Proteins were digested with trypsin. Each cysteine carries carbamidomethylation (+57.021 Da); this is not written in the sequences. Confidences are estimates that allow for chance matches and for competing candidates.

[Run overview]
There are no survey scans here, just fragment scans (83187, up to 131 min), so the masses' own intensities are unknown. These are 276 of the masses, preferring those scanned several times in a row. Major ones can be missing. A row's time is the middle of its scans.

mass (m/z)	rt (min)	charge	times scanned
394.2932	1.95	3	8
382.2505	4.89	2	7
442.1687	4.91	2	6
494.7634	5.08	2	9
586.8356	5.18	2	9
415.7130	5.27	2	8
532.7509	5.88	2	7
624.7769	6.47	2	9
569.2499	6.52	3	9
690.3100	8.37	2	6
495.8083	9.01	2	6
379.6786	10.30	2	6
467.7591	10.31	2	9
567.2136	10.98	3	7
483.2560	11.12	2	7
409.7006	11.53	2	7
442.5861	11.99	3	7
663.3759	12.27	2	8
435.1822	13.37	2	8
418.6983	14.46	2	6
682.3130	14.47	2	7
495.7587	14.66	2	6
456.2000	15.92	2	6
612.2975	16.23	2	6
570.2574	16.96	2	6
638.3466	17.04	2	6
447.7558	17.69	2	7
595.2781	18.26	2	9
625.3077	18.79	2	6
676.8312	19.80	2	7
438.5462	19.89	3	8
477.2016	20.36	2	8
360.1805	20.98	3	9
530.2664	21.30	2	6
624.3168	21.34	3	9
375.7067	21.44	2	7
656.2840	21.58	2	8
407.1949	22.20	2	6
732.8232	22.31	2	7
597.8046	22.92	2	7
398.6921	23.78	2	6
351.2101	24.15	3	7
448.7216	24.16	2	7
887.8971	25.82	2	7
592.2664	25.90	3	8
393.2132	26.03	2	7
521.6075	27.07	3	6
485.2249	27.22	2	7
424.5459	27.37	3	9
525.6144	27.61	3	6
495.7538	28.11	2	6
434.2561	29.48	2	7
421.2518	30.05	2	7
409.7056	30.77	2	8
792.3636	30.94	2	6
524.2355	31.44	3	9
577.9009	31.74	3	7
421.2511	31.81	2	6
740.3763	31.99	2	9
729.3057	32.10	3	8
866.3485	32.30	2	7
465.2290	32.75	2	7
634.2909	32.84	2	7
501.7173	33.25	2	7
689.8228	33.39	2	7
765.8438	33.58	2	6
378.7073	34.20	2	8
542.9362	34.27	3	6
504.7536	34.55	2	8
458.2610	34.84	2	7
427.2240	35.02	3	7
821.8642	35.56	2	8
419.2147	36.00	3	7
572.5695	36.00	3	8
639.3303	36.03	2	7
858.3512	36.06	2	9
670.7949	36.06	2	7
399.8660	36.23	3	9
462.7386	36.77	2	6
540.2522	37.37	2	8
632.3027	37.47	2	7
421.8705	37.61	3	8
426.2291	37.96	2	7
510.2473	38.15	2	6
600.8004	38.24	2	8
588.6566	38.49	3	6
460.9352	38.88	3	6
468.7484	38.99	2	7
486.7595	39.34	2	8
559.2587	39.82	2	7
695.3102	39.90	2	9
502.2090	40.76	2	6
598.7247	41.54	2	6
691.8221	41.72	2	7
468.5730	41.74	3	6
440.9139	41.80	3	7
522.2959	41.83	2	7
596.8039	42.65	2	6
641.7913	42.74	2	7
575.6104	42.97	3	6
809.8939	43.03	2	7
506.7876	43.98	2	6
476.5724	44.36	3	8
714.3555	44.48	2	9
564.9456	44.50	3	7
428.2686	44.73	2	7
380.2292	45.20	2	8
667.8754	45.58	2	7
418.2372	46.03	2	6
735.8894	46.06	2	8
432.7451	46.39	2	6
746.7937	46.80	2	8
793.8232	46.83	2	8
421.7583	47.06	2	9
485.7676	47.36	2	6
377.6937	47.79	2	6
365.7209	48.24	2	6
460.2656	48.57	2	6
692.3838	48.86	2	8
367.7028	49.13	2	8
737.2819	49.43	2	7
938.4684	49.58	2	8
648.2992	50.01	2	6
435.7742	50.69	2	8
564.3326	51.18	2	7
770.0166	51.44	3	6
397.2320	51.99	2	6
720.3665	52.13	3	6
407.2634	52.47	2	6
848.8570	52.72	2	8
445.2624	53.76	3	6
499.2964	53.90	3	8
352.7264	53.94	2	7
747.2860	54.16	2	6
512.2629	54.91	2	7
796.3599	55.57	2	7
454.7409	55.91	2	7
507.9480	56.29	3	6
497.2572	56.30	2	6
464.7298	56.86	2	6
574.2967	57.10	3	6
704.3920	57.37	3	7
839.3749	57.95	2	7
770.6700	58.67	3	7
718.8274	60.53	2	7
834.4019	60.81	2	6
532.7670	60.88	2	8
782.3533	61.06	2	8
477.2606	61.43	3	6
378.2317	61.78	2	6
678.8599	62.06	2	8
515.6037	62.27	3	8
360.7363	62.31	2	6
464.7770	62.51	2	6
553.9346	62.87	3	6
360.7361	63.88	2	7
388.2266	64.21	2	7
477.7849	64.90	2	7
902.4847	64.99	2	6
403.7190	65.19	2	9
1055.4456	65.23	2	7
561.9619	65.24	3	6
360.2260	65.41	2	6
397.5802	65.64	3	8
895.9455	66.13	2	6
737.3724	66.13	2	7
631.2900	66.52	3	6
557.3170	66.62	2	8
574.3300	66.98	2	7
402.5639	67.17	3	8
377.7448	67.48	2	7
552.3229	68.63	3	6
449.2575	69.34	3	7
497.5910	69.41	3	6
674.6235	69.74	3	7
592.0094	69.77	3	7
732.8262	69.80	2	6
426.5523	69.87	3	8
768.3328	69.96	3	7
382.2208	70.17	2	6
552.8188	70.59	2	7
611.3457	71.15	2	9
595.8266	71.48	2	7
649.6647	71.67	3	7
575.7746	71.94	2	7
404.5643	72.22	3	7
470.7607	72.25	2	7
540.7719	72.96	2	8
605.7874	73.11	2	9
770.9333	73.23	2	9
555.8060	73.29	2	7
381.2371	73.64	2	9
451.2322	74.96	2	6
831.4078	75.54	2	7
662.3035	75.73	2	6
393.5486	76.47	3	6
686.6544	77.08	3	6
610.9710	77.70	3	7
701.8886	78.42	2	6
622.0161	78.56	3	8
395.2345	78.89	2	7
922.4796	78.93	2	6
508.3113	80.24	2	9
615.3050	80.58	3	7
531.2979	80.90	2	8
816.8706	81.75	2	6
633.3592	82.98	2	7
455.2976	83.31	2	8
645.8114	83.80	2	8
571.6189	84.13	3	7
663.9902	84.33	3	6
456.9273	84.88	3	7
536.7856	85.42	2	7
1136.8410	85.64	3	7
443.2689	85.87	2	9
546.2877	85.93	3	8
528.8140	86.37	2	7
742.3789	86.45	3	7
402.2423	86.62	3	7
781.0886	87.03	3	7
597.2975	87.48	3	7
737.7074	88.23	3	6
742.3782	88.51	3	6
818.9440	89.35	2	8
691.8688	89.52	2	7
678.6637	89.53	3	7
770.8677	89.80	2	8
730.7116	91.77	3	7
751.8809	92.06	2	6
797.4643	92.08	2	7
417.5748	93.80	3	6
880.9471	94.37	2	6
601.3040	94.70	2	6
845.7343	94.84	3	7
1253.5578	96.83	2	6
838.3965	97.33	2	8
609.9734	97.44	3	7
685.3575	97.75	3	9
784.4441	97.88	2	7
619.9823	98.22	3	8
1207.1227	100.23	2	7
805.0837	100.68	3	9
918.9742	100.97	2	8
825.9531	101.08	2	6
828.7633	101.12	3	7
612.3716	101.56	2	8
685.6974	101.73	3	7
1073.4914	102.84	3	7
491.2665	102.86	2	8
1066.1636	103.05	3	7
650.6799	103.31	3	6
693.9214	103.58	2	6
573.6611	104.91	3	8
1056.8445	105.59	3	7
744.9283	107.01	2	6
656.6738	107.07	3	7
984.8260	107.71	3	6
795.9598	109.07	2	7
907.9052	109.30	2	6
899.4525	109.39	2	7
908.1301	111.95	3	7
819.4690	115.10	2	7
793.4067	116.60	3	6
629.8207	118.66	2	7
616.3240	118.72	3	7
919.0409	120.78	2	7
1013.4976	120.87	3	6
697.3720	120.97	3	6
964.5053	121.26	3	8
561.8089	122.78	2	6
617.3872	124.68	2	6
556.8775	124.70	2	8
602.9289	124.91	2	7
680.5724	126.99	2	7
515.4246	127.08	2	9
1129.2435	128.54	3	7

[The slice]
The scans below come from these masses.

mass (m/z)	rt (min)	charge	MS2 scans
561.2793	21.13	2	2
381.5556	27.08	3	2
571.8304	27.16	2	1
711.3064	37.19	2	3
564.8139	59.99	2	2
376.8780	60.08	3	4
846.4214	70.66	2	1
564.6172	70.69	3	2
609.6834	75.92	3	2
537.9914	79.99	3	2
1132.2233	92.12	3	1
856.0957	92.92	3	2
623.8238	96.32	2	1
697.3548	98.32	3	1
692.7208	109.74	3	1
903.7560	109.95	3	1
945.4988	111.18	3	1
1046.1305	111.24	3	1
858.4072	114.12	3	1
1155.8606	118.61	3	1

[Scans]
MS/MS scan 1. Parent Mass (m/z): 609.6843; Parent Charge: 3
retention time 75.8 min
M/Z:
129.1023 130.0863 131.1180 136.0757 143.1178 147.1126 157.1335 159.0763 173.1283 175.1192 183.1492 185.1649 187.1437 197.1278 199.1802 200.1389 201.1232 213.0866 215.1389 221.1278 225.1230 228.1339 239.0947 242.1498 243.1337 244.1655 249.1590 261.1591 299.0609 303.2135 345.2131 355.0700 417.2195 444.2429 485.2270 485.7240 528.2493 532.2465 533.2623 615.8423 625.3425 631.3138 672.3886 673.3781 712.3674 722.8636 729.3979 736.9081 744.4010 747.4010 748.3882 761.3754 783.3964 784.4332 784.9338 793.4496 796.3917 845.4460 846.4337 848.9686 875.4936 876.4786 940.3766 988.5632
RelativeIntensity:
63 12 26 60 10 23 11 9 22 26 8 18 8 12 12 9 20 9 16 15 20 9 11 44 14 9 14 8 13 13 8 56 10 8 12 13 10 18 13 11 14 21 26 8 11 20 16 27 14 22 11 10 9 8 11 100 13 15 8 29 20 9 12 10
Fragment matches:
y1-H2O 129.1023
y1-NH3 130.0863
y1 147.1126
b2-NH3 225.1230
b2 242.1498
y2 303.2135
y10++ 615.8423
y11++ 672.3886
y12++ 736.9081
y6 747.4010
y13-NH3++ 784.9338
y13++ 793.4496
y14-NH3++ 848.9686
Interpretation: IQLELNQVK[Methyl]SEIDRK
Match confidence: 0.35

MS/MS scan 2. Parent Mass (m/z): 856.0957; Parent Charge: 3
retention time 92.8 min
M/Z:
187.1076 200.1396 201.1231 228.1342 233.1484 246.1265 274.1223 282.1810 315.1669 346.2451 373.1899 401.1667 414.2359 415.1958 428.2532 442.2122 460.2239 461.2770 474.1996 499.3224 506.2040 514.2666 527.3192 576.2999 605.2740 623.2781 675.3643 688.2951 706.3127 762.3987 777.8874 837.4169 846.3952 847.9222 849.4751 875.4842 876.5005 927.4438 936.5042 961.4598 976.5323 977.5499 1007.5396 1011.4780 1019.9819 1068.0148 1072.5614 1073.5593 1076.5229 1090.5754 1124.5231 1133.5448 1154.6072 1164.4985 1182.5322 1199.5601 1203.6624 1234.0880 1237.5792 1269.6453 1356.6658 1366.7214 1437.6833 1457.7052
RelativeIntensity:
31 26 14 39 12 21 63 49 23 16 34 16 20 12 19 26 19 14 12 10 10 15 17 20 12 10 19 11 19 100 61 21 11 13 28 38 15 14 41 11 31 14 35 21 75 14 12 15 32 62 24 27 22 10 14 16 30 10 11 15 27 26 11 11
Fragment matches:
b2 187.1076
internal-AK 200.1396
internal-SL 201.1231
internal-LN 228.1342
b3-H2O 282.1810
internal-SLN 315.1669
y3 346.2451
y7-NH3++ 373.1899
internal-VDDA 401.1667
b4 414.2359
internal-SLNL 428.2532
y4 461.2770
a5 499.3224
b5 527.3192
y5 576.2999
y6 675.3643
y7 762.3987
y8 875.4842
y16++ 927.4438
y9 976.5323
y18-NH3++ 1011.4780
y18++ 1019.9819
y19-NH3++ 1068.0148
y10-H2O 1072.5614
y10-H2O isotope 1073.5593
y19++ 1076.5229
y10 1090.5754
y20++ 1133.5448
b11-NH3 1182.5322
b11 1199.5601
y11 1203.6624
y12 1366.7214
Interpretation: VSLNLGQDNEEYLNTISVDDAKK at M+1
Match confidence: 0.99

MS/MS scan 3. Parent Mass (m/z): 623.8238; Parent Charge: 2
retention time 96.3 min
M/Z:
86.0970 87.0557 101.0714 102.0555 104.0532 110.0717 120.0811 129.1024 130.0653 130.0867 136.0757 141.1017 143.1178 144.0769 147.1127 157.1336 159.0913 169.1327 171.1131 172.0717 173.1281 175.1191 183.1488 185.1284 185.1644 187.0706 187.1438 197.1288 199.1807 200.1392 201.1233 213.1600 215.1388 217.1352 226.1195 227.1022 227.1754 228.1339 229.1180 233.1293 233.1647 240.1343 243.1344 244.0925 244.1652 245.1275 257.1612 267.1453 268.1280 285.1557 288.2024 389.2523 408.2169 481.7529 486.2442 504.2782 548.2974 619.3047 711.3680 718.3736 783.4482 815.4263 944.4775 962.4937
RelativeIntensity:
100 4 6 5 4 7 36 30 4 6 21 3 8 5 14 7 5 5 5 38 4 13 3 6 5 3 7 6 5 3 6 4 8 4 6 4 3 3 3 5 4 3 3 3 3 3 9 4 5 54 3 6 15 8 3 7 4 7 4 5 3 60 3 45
Fragment matches:
immonium L/I 86.0970
a1 87.0557
immonium F 120.0811
internal-GI-CO 143.1178
a2 144.0769
internal-PV-CO 169.1327
internal-GI 171.1131
b2 172.0717
y1 175.1191
internal-LT-CO 187.1438
internal-PV 197.1288
internal-DL-CO 201.1233
internal-LT 215.1388
internal-FP-CO 217.1352
internal-DL 229.1180
internal-FP 245.1275
a3 257.1612
b3-H2O 267.1453
b3-NH3 268.1280
b3 285.1557
y3 389.2523
y7++ 408.2169
y8++ 481.7529
y4 504.2782
y5 619.3047
y6 718.3736
y7 815.4263
y8-H2O 944.4775
y8 962.4937
Interpretation: NGIFPVDDLTR
Match confidence: 0.99

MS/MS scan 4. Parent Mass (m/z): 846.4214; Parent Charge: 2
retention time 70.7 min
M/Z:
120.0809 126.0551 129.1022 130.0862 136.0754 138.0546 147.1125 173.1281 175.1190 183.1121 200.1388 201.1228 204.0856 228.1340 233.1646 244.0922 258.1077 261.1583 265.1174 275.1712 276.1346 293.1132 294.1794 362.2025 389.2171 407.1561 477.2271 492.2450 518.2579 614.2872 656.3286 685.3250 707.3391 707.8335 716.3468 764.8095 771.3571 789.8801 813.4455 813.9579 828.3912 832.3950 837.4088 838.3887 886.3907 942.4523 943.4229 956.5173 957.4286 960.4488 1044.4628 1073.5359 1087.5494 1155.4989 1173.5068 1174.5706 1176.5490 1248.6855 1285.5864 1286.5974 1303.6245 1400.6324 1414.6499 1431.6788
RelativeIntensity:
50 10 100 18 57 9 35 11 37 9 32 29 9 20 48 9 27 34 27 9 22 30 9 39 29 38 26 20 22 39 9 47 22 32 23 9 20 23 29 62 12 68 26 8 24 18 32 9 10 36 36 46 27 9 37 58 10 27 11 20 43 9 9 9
Fragment matches:
immonium F 120.0809
y1-H2O 129.1022
y1-NH3 130.0862
y1 147.1125
y2-H2O 200.1388
y2-NH3 201.1228
a2 233.1646
internal-QE 258.1077
b2 261.1583
y3 275.1712
internal-FQ 276.1346
y4 362.2025
b3 389.2171
y5 477.2271
b4 518.2579
y6 614.2872
y7 685.3250
y13-H2O++ 707.3391
y13-NH3++ 707.8335
y13++ 716.3468
y14++ 789.8801
y8 832.3950
p-H2O++ 837.4088
y9-H2O 942.4523
y9-NH3 943.4229
y9 960.4488
y10 1073.5359
y11 1174.5706
y12-NH3 1286.5974
y12 1303.6245
b12-NH3 1400.6324
y13-NH3 1414.6499
y13 1431.6788
Interpretation: LFQETLQFAHDSGAK
Match confidence: 0.99

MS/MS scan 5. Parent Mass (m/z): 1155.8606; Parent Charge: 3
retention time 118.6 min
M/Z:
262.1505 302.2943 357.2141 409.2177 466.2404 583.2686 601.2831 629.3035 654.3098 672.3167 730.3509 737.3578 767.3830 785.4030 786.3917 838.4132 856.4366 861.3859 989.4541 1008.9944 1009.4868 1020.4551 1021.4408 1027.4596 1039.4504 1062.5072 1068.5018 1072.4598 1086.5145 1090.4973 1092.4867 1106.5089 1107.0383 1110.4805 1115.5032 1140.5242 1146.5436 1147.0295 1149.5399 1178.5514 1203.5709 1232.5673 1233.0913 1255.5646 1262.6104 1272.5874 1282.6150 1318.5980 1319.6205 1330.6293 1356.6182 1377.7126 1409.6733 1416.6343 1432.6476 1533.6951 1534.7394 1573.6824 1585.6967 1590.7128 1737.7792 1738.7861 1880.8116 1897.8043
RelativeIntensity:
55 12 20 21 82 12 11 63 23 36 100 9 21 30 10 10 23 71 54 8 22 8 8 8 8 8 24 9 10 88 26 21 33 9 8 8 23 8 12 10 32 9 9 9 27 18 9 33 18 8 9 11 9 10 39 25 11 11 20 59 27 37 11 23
Fragment matches:
y2 262.1505
b4 357.2141
y3 409.2177
y4 466.2404
b7-H2O 654.3098
b7 672.3167
b8-H2O 767.3830
b8 785.4030
b9 856.4366
y7 861.3859
y8 989.4541
b11-H2O 1068.5018
b11 1086.5145
y9 1090.4973
y10 1203.5709
b13 1272.5874
y11 1318.5980
y12 1432.6476
y13 1533.6951
y14-NH3 1573.6824
y14 1590.7128
y15 1737.7792
y15 isotope 1738.7861
y16-NH3 1880.8116
y16 1897.8043
Interpretation: AALTADEIATEADFFCFGTNDLTQM[Oxidation]TFGFSR at M+2
Match confidence: 0.99

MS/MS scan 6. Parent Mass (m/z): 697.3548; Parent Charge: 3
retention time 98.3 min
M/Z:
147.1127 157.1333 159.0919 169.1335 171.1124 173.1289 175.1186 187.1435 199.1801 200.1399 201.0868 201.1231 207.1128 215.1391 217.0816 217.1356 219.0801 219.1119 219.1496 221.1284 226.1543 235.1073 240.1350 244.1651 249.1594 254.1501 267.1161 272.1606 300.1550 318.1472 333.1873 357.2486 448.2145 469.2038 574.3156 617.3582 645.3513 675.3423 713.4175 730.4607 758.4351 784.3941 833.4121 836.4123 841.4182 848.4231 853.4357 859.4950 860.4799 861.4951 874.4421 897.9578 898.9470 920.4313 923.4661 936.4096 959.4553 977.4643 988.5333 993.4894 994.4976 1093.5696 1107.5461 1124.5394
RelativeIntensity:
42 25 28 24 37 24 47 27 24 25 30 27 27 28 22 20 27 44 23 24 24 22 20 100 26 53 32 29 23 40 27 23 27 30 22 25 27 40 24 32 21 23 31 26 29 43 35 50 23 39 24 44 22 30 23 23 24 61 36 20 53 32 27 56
Fragment matches:
y1 175.1186
a2 187.1435
b2 215.1391
a3 244.1651
b3-H2O 254.1501
b3 272.1606
y3 333.1873
y4 448.2145
internal-PENQ 469.2038
y6 675.3423
y8 833.4121
b8-NH3 836.4123
b8 853.4357
y10-H2O 959.4553
y10 977.4643
y11 1124.5394
Interpretation: LTGLPENQIFGSGTNLDSAR
Match confidence: 0.99

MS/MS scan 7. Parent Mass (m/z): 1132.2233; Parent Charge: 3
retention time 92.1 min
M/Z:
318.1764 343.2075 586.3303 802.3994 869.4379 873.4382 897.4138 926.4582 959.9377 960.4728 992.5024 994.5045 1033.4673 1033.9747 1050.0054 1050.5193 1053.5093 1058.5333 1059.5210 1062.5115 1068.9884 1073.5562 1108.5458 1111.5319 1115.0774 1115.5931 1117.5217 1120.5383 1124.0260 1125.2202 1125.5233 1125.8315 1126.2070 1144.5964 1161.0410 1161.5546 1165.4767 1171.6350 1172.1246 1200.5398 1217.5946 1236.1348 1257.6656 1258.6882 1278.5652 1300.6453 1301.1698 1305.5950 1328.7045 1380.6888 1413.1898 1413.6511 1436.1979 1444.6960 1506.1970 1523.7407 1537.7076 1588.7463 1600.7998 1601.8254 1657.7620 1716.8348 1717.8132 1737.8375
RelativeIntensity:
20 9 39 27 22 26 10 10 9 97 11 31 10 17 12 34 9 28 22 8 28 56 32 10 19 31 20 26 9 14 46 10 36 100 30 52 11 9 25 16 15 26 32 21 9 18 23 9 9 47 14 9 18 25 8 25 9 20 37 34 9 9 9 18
Fragment matches:
y3 343.2075
y6 586.3303
y8 802.3994
y18++ 869.4379
y9 873.4382
b15++ 897.4138
y10 960.4728
y20++ 994.5045
b18++ 1033.4673
b18++ isotope 1033.9747
y21++ 1058.5333
b19++ 1068.9884
y11 1073.5562
y22++ 1115.0774
b20++ 1125.5233
p-NH3+++ 1126.2070
y12 1144.5964
b21++ 1161.0410
b10 1165.4767
y23++ 1171.6350
b22++ 1217.5946
y24++ 1236.1348
y13 1257.6656
b11 1278.5652
y25++ 1300.6453
y14 1328.7045
y26++ 1380.6888
y27-NH3++ 1436.1979
y27++ 1444.6960
y29++ 1523.7407
y17 1600.7998
Interpretation: AFEGTQCEELIQHLHGTNAIAISATDATAPAR at M+1
Match confidence: 0.99

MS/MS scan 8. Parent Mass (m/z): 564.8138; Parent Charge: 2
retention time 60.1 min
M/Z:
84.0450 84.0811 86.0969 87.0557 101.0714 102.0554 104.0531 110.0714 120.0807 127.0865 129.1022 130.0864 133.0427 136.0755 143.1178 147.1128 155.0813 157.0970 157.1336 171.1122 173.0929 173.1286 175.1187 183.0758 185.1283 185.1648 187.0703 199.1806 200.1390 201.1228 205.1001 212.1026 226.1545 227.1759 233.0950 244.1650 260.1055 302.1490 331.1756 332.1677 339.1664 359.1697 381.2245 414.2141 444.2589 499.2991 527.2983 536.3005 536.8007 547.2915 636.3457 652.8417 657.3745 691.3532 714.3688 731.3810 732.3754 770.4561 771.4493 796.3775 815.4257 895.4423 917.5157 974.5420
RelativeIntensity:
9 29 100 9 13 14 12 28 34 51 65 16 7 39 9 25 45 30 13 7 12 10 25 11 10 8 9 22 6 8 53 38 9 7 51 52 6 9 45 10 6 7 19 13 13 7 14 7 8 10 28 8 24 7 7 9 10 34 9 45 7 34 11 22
Fragment matches:
immonium K-NH3 84.0811
immonium L/I 86.0969
immonium H 110.0714
immonium F 120.0807
a2 127.0865
y1-H2O 129.1022
y1-NH3 130.0864
immonium Y 136.0755
y1 147.1128
b2 155.0813
b3 212.1026
y2-H2O 226.1545
y2 244.1650
internal-PGF 302.1490
a4 331.1756
b4 359.1697
y3 381.2245
internal-YLH 414.2141
internal-LYLH 527.2983
y9++ 536.3005
y9++ isotope 536.8007
y5 657.3745
y6 770.4561
y7 917.5157
y8 974.5420
Interpretation: GPGFLYLHPK
Match confidence: 0.99

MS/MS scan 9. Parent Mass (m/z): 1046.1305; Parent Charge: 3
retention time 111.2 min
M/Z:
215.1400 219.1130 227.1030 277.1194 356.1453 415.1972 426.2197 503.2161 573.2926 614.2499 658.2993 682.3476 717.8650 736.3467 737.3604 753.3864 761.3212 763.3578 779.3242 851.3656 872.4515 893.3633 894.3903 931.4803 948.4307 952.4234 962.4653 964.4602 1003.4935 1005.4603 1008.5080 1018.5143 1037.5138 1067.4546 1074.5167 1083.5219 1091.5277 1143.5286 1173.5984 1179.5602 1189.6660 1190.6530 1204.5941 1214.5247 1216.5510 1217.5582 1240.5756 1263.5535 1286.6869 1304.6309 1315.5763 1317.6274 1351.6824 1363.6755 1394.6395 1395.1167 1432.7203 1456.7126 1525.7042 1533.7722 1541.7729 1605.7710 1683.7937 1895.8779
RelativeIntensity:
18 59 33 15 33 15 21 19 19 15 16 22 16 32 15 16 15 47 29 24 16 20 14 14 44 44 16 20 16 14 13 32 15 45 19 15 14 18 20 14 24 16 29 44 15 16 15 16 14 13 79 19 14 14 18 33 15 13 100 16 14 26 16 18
Fragment matches:
internal-IT 215.1400
b2 219.1130
internal-EP 227.1030
internal-FE 277.1194
internal-EPE 356.1453
y4 426.2197
internal-FEPE 503.2161
y5 573.2926
y11++ 658.2993
y6 736.3467
y13++ 763.3578
internal-PEEFFE 779.3242
y7 851.3656
y17++ 948.4307
y8 952.4234
y18++ 1005.4603
y9 1067.4546
y20++ 1143.5286
y10 1214.5247
y11 1315.5763
y24++ 1394.6395
y13 1525.7042
y15 1683.7937
y17 1895.8779
Interpretation: AFEPEEFFENPDGTPITFDTDYFGGHR at M+1
Match confidence: 0.98

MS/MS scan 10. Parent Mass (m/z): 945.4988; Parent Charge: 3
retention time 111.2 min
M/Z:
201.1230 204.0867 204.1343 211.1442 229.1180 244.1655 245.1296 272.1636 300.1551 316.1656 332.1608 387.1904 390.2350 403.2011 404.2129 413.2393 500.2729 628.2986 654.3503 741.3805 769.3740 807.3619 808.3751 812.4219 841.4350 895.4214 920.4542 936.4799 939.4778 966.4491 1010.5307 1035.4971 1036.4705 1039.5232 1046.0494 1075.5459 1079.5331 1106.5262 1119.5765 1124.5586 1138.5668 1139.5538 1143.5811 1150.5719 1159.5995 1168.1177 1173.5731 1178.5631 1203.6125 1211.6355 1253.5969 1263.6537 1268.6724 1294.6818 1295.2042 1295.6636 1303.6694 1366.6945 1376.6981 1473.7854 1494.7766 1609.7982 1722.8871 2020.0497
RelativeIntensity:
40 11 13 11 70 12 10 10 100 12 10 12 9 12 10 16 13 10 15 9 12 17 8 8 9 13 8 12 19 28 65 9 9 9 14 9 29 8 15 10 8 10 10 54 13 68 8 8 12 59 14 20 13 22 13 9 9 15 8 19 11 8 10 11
Fragment matches:
a2 201.1230
y2 204.1343
b2 229.1180
internal-PF 245.1296
a3 272.1636
b3 300.1551
internal-PFA 316.1656
internal-SPF 332.1608
internal-GIDT 387.1904
y4 390.2350
b4 413.2393
b5 500.2729
y6 654.3503
y7 769.3740
y9 939.4778
y10 1010.5307
y20++ 1046.0494
y21++ 1119.5765
y11 1139.5538
y22-NH3++ 1159.5995
y22++ 1168.1177
y23++ 1211.6355
y12 1253.5969
y25-H2O++ 1294.6818
y25++ 1303.6694
y13 1366.6945
y14 1494.7766
y15 1609.7982
y16 1722.8871
y19 2020.0497
Interpretation: DLAISPFAPTVLDKLNEAGIDTYSVGK
Match confidence: 0.99

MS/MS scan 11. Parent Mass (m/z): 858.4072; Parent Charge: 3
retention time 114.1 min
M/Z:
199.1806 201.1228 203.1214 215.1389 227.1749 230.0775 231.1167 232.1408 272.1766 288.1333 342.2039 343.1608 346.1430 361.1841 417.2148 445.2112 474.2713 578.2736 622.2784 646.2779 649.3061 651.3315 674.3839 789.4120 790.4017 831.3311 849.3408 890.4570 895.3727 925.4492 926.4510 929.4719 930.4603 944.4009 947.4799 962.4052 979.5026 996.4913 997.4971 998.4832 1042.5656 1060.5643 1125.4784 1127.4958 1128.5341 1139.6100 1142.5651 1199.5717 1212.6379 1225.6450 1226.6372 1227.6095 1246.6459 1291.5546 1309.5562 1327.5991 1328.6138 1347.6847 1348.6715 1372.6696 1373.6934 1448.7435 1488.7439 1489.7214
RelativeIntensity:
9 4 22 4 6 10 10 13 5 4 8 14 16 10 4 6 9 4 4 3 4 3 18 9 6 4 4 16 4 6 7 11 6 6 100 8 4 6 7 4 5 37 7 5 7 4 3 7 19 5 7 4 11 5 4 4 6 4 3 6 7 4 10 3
Fragment matches:
internal-LL-CO 199.1806
internal-SL 201.1228
a2 203.1214
internal-LL 227.1749
b2 231.1167
y2 232.1408
internal-TW 288.1333
b3 346.1430
y3 361.1841
a4 417.2148
b4 445.2112
y4 474.2713
y6 674.3839
y7 789.4120
y8 890.4570
y9-H2O 929.4719
y9-NH3 930.4603
b9-H2O 944.4009
y9 947.4799
b9 962.4052
y10-H2O 1042.5656
y10 1060.5643
b10 1125.4784
y11 1246.6459
b12-H2O 1309.5562
y12 1347.6847
y13 1448.7435
Interpretation: MVDVSDDSLYTTWIGTDSLLEGR
Match confidence: 0.99

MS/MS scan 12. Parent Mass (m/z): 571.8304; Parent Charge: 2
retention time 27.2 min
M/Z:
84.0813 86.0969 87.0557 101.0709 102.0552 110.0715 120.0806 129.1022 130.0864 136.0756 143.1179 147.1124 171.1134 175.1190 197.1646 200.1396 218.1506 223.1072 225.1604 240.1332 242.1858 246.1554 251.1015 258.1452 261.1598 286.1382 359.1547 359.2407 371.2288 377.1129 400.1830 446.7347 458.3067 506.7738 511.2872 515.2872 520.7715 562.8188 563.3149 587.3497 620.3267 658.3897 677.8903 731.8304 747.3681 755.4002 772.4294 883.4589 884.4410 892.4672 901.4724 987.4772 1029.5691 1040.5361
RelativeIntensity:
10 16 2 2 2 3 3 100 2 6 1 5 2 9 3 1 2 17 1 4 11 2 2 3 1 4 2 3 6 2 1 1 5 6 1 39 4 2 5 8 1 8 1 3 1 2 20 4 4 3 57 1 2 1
Fragment matches:
immonium K-NH3 84.0813
immonium L/I 86.0969
immonium N 87.0557
immonium E 102.0552
y1 175.1190
b2-NH3 225.1604
internal-KE-H2O 240.1332
b2 242.1858
y2 246.1554
internal-KE 258.1452
y3 359.2407
b3 371.2288
y4 458.3067
y9-NH3++ 506.7738
y9++ 515.2872
p-H2O++ 562.8188
p-NH3++ 563.3149
y5 587.3497
y6 658.3897
y7-NH3 755.4002
y7 772.4294
y8-H2O 883.4589
y8-NH3 884.4410
y8 901.4724
y9 1029.5691
Interpretation: IKENAEVLAR
Match confidence: 0.99

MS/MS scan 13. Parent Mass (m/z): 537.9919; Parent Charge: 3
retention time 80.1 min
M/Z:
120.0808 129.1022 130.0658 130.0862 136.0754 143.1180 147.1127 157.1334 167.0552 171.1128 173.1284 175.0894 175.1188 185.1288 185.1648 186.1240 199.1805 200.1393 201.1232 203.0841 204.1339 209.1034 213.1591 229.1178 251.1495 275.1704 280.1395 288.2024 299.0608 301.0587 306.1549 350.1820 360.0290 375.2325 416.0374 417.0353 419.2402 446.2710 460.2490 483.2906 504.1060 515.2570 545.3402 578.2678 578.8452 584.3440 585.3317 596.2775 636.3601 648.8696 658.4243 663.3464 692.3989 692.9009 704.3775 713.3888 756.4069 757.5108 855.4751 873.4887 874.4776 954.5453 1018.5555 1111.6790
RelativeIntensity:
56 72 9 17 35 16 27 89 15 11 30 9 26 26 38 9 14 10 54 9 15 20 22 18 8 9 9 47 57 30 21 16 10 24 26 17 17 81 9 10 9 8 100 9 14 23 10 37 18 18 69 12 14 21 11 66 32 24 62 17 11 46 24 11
Fragment matches:
a2 175.0894
y1 175.1188
b2 203.0841
b5++ 251.1495
y3 375.2325
b9-H2O++ 419.2402
y4 446.2710
y5 545.3402
y6 658.4243
b8 756.4069
b9 855.4751
b10 954.5453
y11 1111.6790
Interpretation: MAGLKPSAVVIVATVR
Match confidence: 0.99

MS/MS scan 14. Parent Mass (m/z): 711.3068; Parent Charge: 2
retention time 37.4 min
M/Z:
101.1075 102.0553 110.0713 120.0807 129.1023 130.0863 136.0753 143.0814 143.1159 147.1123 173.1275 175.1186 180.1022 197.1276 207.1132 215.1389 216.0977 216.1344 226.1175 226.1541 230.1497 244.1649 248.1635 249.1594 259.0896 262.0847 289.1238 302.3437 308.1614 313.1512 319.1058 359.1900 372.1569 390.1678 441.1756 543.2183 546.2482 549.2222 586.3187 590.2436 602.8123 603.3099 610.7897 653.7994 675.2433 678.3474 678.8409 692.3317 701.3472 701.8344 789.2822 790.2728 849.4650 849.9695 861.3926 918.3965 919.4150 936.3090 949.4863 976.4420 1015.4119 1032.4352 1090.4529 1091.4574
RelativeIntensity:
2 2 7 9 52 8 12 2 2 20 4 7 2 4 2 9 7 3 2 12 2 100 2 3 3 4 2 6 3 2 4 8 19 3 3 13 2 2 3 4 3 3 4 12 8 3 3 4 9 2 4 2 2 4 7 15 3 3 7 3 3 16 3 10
Fragment matches:
immonium K 101.1075
a1 102.0553
y1-H2O 129.1023
y1-NH3 130.0863
y1 147.1123
a2 215.1389
y2-H2O 226.1541
y2 244.1649
internal-M[Oxidation]N 262.0847
internal-M[Oxidation]NG 319.1058
y3 359.1900
b3-H2O 372.1569
b3 390.1678
b5-H2O 543.2183
y5 586.3187
y10++ 590.2436
y6 701.3472
y8 918.3965
y9-NH3 1015.4119
y9 1032.4352
Interpretation: ELM[Oxidation]NGCDNLDPK
Match confidence: 0.99

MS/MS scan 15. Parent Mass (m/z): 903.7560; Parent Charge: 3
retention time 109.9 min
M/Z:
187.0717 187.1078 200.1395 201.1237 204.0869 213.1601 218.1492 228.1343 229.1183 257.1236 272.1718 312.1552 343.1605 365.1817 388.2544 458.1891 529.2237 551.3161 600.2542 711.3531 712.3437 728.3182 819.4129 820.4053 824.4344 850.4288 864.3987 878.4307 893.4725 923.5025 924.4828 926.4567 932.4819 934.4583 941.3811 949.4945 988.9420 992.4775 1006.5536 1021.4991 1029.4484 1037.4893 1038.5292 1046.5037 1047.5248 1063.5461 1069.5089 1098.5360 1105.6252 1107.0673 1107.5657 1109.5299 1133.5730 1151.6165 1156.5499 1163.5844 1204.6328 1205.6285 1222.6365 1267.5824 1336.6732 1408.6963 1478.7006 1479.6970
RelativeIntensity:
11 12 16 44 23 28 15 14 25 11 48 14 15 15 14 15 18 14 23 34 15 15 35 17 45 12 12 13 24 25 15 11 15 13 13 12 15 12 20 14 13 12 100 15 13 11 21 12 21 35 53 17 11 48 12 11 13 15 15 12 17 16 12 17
Fragment matches:
internal-DA 187.0717
y2-H2O 200.1395
a2 201.1237
internal-VL 213.1601
y2 218.1492
internal-LN 228.1343
b2 229.1183
internal-AAN 257.1236
b3 343.1605
y4 388.2544
b4 458.1891
b5 529.2237
y5 551.3161
b6 600.2542
y6 711.3531
b7 728.3182
y7 824.4344
y8 923.5025
y9-NH3 1021.4991
y9 1038.5292
y20-NH3++ 1046.5037
y10 1151.6165
y11-H2O 1204.6328
y11-NH3 1205.6285
y11 1222.6365
y12 1336.6732
Interpretation: DLNDAAQSGNEDAANAIDVLCYGIAK at M+1
Match confidence: 0.95

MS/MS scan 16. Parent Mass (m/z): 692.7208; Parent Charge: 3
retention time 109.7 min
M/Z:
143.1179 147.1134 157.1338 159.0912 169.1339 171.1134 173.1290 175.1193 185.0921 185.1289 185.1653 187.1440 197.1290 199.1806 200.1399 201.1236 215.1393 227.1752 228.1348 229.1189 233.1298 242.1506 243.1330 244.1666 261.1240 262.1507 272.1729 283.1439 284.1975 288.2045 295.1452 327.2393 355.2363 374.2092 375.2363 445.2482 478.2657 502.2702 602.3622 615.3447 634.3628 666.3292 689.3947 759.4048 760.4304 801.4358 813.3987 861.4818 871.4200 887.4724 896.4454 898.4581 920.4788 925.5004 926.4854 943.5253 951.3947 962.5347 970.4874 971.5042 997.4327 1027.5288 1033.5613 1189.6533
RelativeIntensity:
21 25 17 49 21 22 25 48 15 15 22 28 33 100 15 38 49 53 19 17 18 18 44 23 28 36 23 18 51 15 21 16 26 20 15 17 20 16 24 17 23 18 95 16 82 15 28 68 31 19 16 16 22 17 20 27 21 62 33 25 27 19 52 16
Fragment matches:
internal-IG-CO 143.1179
internal-LA-CO 157.1338
internal-IG 171.1134
internal-LS-CO 173.1290
y1 175.1193
internal-LA 185.1289
a2 199.1806
internal-NL-CO 200.1399
internal-LS 201.1236
b2 227.1752
internal-NL 228.1348
internal-PY-CO 233.1298
internal-IGA 242.1506
internal-PY 261.1240
y2 262.1507
b3 284.1975
a4 327.2393
b4 355.2363
internal-PYL 374.2092
y3 375.2363
internal-APYL 445.2482
y5 602.3622
b6 615.3447
y6 689.3947
y7 760.4304
y8 861.4818
y18-H2O++ 887.4724
b10 943.5253
y9 962.5347
y10 1033.5613
y12 1189.6533
Interpretation: LIGAPYLASGVATTASNLLSR at M+1
Match confidence: 0.99

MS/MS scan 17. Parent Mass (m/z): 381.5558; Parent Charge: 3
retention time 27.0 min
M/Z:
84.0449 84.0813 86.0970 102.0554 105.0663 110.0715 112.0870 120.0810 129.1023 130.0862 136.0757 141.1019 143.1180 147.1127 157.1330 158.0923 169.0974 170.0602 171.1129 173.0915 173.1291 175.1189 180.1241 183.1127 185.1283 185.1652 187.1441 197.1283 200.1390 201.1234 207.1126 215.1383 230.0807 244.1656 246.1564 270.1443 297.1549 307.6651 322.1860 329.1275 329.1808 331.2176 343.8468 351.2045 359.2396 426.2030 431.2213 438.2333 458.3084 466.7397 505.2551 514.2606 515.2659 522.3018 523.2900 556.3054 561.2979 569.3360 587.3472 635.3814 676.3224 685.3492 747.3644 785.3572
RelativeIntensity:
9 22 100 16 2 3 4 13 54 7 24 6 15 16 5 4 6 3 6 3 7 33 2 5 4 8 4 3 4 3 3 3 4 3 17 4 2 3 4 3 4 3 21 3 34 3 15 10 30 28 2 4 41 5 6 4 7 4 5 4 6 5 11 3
Same neutral mass as scan 12, at another charge and at about the same time. Shared peaks include that scan's y1, y2, y3, y4 and y5.
Fragment matches:
immonium E-H2O 84.0449
immonium K-NH3 84.0813
immonium L/I 86.0970
immonium E 102.0554
immonium R-NH3 112.0870
y1-NH3 158.0923
y1 175.1189
y3++ 180.1241
y2 246.1564
b5-NH3++ 270.1443
y3 359.2396
y4 458.3084
b5 556.3054
y5-H2O 569.3360
y5 587.3472
b6 685.3492
Interpretation: IKENAEVLAR
Match confidence: 0.98

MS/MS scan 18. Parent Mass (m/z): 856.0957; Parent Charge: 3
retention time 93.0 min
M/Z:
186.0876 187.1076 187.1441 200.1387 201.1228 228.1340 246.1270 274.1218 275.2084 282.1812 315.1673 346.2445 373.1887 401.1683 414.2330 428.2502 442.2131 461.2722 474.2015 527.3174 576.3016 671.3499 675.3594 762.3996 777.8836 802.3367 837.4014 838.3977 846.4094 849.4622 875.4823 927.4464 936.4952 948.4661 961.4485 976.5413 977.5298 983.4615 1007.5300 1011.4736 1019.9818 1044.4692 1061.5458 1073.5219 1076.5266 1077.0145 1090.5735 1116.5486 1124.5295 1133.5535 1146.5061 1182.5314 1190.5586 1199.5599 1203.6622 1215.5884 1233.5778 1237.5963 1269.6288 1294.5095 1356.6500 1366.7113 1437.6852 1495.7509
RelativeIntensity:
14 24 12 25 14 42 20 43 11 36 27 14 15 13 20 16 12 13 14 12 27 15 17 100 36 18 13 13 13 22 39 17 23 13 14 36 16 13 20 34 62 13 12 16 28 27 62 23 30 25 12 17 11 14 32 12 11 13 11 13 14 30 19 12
Fragment matches:
internal-GQ 186.0876
b2 187.1076
internal-AK 200.1387
internal-SL 201.1228
internal-LN 228.1340
y2 275.2084
b3-H2O 282.1812
internal-SLN 315.1673
y3 346.2445
y7-NH3++ 373.1887
internal-VDDA 401.1683
b4 414.2330
internal-SLNL 428.2502
y4 461.2722
b5 527.3174
y5 576.3016
y6 675.3594
y7 762.3996
y8 875.4823
y16++ 927.4464
y9 976.5413
y18-NH3++ 1011.4736
y18++ 1019.9818
y19++ 1076.5266
y10 1090.5735
y20-H2O++ 1124.5295
y20++ 1133.5535
b11-NH3 1182.5314
b11 1199.5599
y11 1203.6622
y12 1366.7113
y13 1495.7509
Interpretation: VSLNLGQDNEEYLNTISVDDAKK at M+1
Match confidence: 0.99

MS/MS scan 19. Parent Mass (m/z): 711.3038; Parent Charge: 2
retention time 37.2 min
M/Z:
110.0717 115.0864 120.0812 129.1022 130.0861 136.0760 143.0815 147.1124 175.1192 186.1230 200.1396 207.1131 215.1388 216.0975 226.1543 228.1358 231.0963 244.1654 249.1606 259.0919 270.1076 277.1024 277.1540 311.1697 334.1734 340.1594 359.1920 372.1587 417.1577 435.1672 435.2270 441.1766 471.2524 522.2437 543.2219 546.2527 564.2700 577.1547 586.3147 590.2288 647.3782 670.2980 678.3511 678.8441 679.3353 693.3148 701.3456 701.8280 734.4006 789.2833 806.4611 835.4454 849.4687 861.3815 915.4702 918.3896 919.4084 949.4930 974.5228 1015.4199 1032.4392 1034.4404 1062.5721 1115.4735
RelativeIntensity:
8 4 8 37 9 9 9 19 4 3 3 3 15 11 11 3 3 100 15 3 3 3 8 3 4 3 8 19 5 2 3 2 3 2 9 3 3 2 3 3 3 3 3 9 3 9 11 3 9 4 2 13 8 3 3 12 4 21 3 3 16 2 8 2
Same precursor as scan 14 and at about the same time. Shared peaks include scan 14's y1, y2, y3, y5, y6, y8 and y9.
Fragment matches:
y1-H2O 129.1022
y1-NH3 130.0861
y1 147.1124
internal-NL-CO 200.1396
a2 215.1388
y2-H2O 226.1543
internal-NL 228.1358
y2 244.1654
y3 359.1920
b3-H2O 372.1587
b5-H2O 543.2219
y5 586.3147
y6 701.3456
y7 861.3815
y8 918.3896
y9-NH3 1015.4199
y9 1032.4392
y10-CH4SO 1115.4735
Interpretation: ELM[Oxidation]NGCDNLDPK
Match confidence: 0.99

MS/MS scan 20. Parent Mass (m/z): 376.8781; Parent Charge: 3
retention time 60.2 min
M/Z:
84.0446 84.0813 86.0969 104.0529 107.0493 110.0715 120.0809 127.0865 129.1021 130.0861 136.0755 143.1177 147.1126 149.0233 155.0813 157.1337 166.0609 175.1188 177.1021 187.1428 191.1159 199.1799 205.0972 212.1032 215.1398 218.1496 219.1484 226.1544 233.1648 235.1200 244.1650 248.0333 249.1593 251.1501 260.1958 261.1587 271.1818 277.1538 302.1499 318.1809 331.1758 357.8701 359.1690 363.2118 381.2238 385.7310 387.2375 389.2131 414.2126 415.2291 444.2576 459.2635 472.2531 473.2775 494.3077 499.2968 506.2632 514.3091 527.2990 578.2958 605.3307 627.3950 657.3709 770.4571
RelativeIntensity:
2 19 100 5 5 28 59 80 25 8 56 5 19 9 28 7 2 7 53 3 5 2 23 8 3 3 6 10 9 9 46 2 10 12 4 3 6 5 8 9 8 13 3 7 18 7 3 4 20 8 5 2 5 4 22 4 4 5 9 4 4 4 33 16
Same neutral mass as scan 8, in a different charge state and at about the same time. Shared peaks include that scan's b2, b3, b4, y1, y2, y3, y5 and y6.
Fragment matches:
immonium K-NH3 84.0813
immonium L/I 86.0969
immonium H 110.0715
immonium F 120.0809
a2 127.0865
y1-H2O 129.1021
y1-NH3 130.0861
immonium Y 136.0755
y1 147.1126
b2 155.0813
internal-GF-CO 177.1021
y3++ 191.1159
internal-GF 205.0972
b3 212.1032
y2-H2O 226.1544
internal-FL-CO 233.1648
internal-HP 235.1200
y2 244.1650
internal-LY-CO 249.1593
internal-LH 251.1501
internal-FL 261.1587
internal-LY 277.1538
internal-PGF 302.1499
internal-GFL 318.1809
a4 331.1758
y9+++ 357.8701
b4 359.1690
y3-H2O 363.2118
y3 381.2238
y6++ 385.7310
internal-YLH 414.2126
a5 444.2576
y7++ 459.2635
b5 472.2531
y4 494.3077
internal-LYLH 527.2990
internal-PGFLY 578.2958
y5 657.3709
y6 770.4571
Interpretation: GPGFLYLHPK
Match confidence: 0.99

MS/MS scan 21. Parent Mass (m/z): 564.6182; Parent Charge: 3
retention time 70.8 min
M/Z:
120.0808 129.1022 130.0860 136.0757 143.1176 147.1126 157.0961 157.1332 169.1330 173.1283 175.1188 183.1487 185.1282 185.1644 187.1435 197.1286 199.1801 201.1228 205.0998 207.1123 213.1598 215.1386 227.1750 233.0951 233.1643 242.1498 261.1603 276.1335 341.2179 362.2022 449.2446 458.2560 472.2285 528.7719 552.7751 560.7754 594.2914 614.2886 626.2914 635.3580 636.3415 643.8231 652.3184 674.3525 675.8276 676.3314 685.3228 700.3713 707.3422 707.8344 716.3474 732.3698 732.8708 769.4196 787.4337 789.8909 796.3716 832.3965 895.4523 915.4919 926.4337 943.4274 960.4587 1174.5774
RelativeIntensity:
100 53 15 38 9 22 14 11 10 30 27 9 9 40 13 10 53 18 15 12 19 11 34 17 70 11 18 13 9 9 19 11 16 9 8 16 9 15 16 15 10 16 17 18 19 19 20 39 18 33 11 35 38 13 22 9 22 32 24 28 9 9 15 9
Same neutral mass as scan 4, at another charge and at about the same time. Recurring here: scan 4's y4, y6, y7, y8, y9, y11, y13++ and y14++.
Fragment matches:
immonium F 120.0808
y1-H2O 129.1022
y1-NH3 130.0860
y1 147.1126
y2-NH3 201.1228
a2 233.1643
b2 261.1603
y4 362.2022
y6 614.2886
y12++ 652.3184
y7 685.3228
y13-H2O++ 707.3422
y13-NH3++ 707.8344
y13++ 716.3474
y14++ 789.8909
y8 832.3965
y9-NH3 943.4274
y9 960.4587
y11 1174.5774
Interpretation: LFQETLQFAHDSGAK
Match confidence: 0.99

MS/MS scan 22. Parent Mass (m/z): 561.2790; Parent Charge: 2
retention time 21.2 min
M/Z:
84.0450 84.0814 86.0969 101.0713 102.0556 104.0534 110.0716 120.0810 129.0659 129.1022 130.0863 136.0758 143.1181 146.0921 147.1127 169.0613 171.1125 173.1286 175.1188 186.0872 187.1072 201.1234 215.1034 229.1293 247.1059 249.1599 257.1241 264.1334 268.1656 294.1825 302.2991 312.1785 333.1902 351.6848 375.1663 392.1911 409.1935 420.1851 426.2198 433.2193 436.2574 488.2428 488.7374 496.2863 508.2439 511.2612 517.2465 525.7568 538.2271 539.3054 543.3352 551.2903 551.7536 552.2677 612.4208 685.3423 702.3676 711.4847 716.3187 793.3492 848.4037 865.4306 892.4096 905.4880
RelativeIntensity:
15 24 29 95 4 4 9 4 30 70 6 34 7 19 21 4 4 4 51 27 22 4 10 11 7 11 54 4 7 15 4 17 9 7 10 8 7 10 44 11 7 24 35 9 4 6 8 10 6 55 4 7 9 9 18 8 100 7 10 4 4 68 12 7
Fragment matches:
immonium Q-NH3 84.0450
immonium L/I 86.0969
a2 101.0713
immonium H 110.0716
b2 129.0659
immonium Y 136.0758
y1 175.1188
internal-GQ 186.0872
a3 229.1293
b3 257.1241
y2 312.1785
y5++ 351.6848
a4 392.1911
y3-NH3 409.1935
b4 420.1851
y3 426.2198
y6++ 433.2193
y7-NH3++ 488.7374
y8-NH3++ 517.2465
y8++ 525.7568
y4 539.3054
p-H2O++ 552.2677
y5-NH3 685.3423
y5 702.3676
b7-NH3 793.3492
y6-NH3 848.4037
y6 865.4306
Interpretation: AGQYYINHR
Match confidence: 0.99

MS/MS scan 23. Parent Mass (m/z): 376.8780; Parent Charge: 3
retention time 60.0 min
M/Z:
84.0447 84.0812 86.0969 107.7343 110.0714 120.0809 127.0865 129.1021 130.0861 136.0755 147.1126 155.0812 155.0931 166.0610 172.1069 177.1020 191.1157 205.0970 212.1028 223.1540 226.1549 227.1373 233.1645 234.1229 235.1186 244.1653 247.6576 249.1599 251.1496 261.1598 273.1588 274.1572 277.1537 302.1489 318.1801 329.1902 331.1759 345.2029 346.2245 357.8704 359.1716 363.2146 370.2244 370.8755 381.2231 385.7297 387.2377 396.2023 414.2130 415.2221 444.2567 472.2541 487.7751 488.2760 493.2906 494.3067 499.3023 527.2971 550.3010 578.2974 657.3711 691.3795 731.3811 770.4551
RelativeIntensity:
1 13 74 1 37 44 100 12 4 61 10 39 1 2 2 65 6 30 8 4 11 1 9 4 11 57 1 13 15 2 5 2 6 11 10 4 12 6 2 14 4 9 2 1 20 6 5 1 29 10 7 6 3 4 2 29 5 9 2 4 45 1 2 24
Same precursor as scan 20 and at about the same time. Shared peaks include that scan's y2, y3, y3++, y4, y5, y6, y6++ and y9+++.
Fragment matches:
immonium K-NH3 84.0812
immonium L/I 86.0969
immonium H 110.0714
immonium F 120.0809
a2 127.0865
y1-H2O 129.1021
y1-NH3 130.0861
immonium Y 136.0755
y1 147.1126
b2 155.0812
internal-GF-CO 177.1020
y3++ 191.1157
internal-GF 205.0970
b3 212.1028
internal-LH-CO 223.1540
y2-H2O 226.1549
y2-NH3 227.1373
internal-FL-CO 233.1645
internal-HP 235.1186
y2 244.1653
y4++ 247.6576
internal-LY-CO 249.1599
internal-LH 251.1496
internal-FL 261.1598
internal-LY 277.1537
internal-PGF 302.1489
internal-GFL 318.1801
y5++ 329.1902
a4 331.1759
y9+++ 357.8704
b4 359.1716
y3-H2O 363.2146
p-H2O+++ 370.8755
y3 381.2231
y6++ 385.7297
internal-YLH 414.2130
a5 444.2567
b5 472.2541
y8++ 487.7751
y8++ isotope 488.2760
y4 494.3067
internal-LYLH 527.2971
internal-PGFLY 578.2974
y5 657.3711
internal-PGFLYL 691.3795
y6 770.4551
Interpretation: GPGFLYLHPK
Match confidence: 0.99

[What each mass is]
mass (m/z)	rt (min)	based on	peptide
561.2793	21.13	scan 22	AGQYYINHR
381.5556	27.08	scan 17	IKENAEVLAR
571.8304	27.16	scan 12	IKENAEVLAR
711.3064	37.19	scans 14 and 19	ELM[Oxidation]NGCDNLDPK
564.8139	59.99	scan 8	GPGFLYLHPK
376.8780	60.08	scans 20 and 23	GPGFLYLHPK
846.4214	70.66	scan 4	LFQETLQFAHDSGAK
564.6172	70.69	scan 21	LFQETLQFAHDSGAK
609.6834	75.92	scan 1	IQLELNQVK[Methyl]SEIDRK (only a guess)
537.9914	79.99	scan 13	MAGLKPSAVVIVATVR
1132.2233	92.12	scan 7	AFEGTQCEELIQHLHGTNAIAISATDATAPAR at M+1
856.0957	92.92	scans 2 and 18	VSLNLGQDNEEYLNTISVDDAKK at M+1
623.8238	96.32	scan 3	NGIFPVDDLTR
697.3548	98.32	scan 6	LTGLPENQIFGSGTNLDSAR
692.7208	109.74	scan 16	LIGAPYLASGVATTASNLLSR at M+1
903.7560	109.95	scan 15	DLNDAAQSGNEDAANAIDVLCYGIAK at M+1
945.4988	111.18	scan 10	DLAISPFAPTVLDKLNEAGIDTYSVGK
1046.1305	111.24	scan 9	AFEPEEFFENPDGTPITFDTDYFGGHR at M+1
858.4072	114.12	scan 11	MVDVSDDSLYTTWIGTDSLLEGR
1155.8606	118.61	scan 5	AALTADEIATEADFFCFGTNDLTQM[Oxidation]TFGFSR at M+2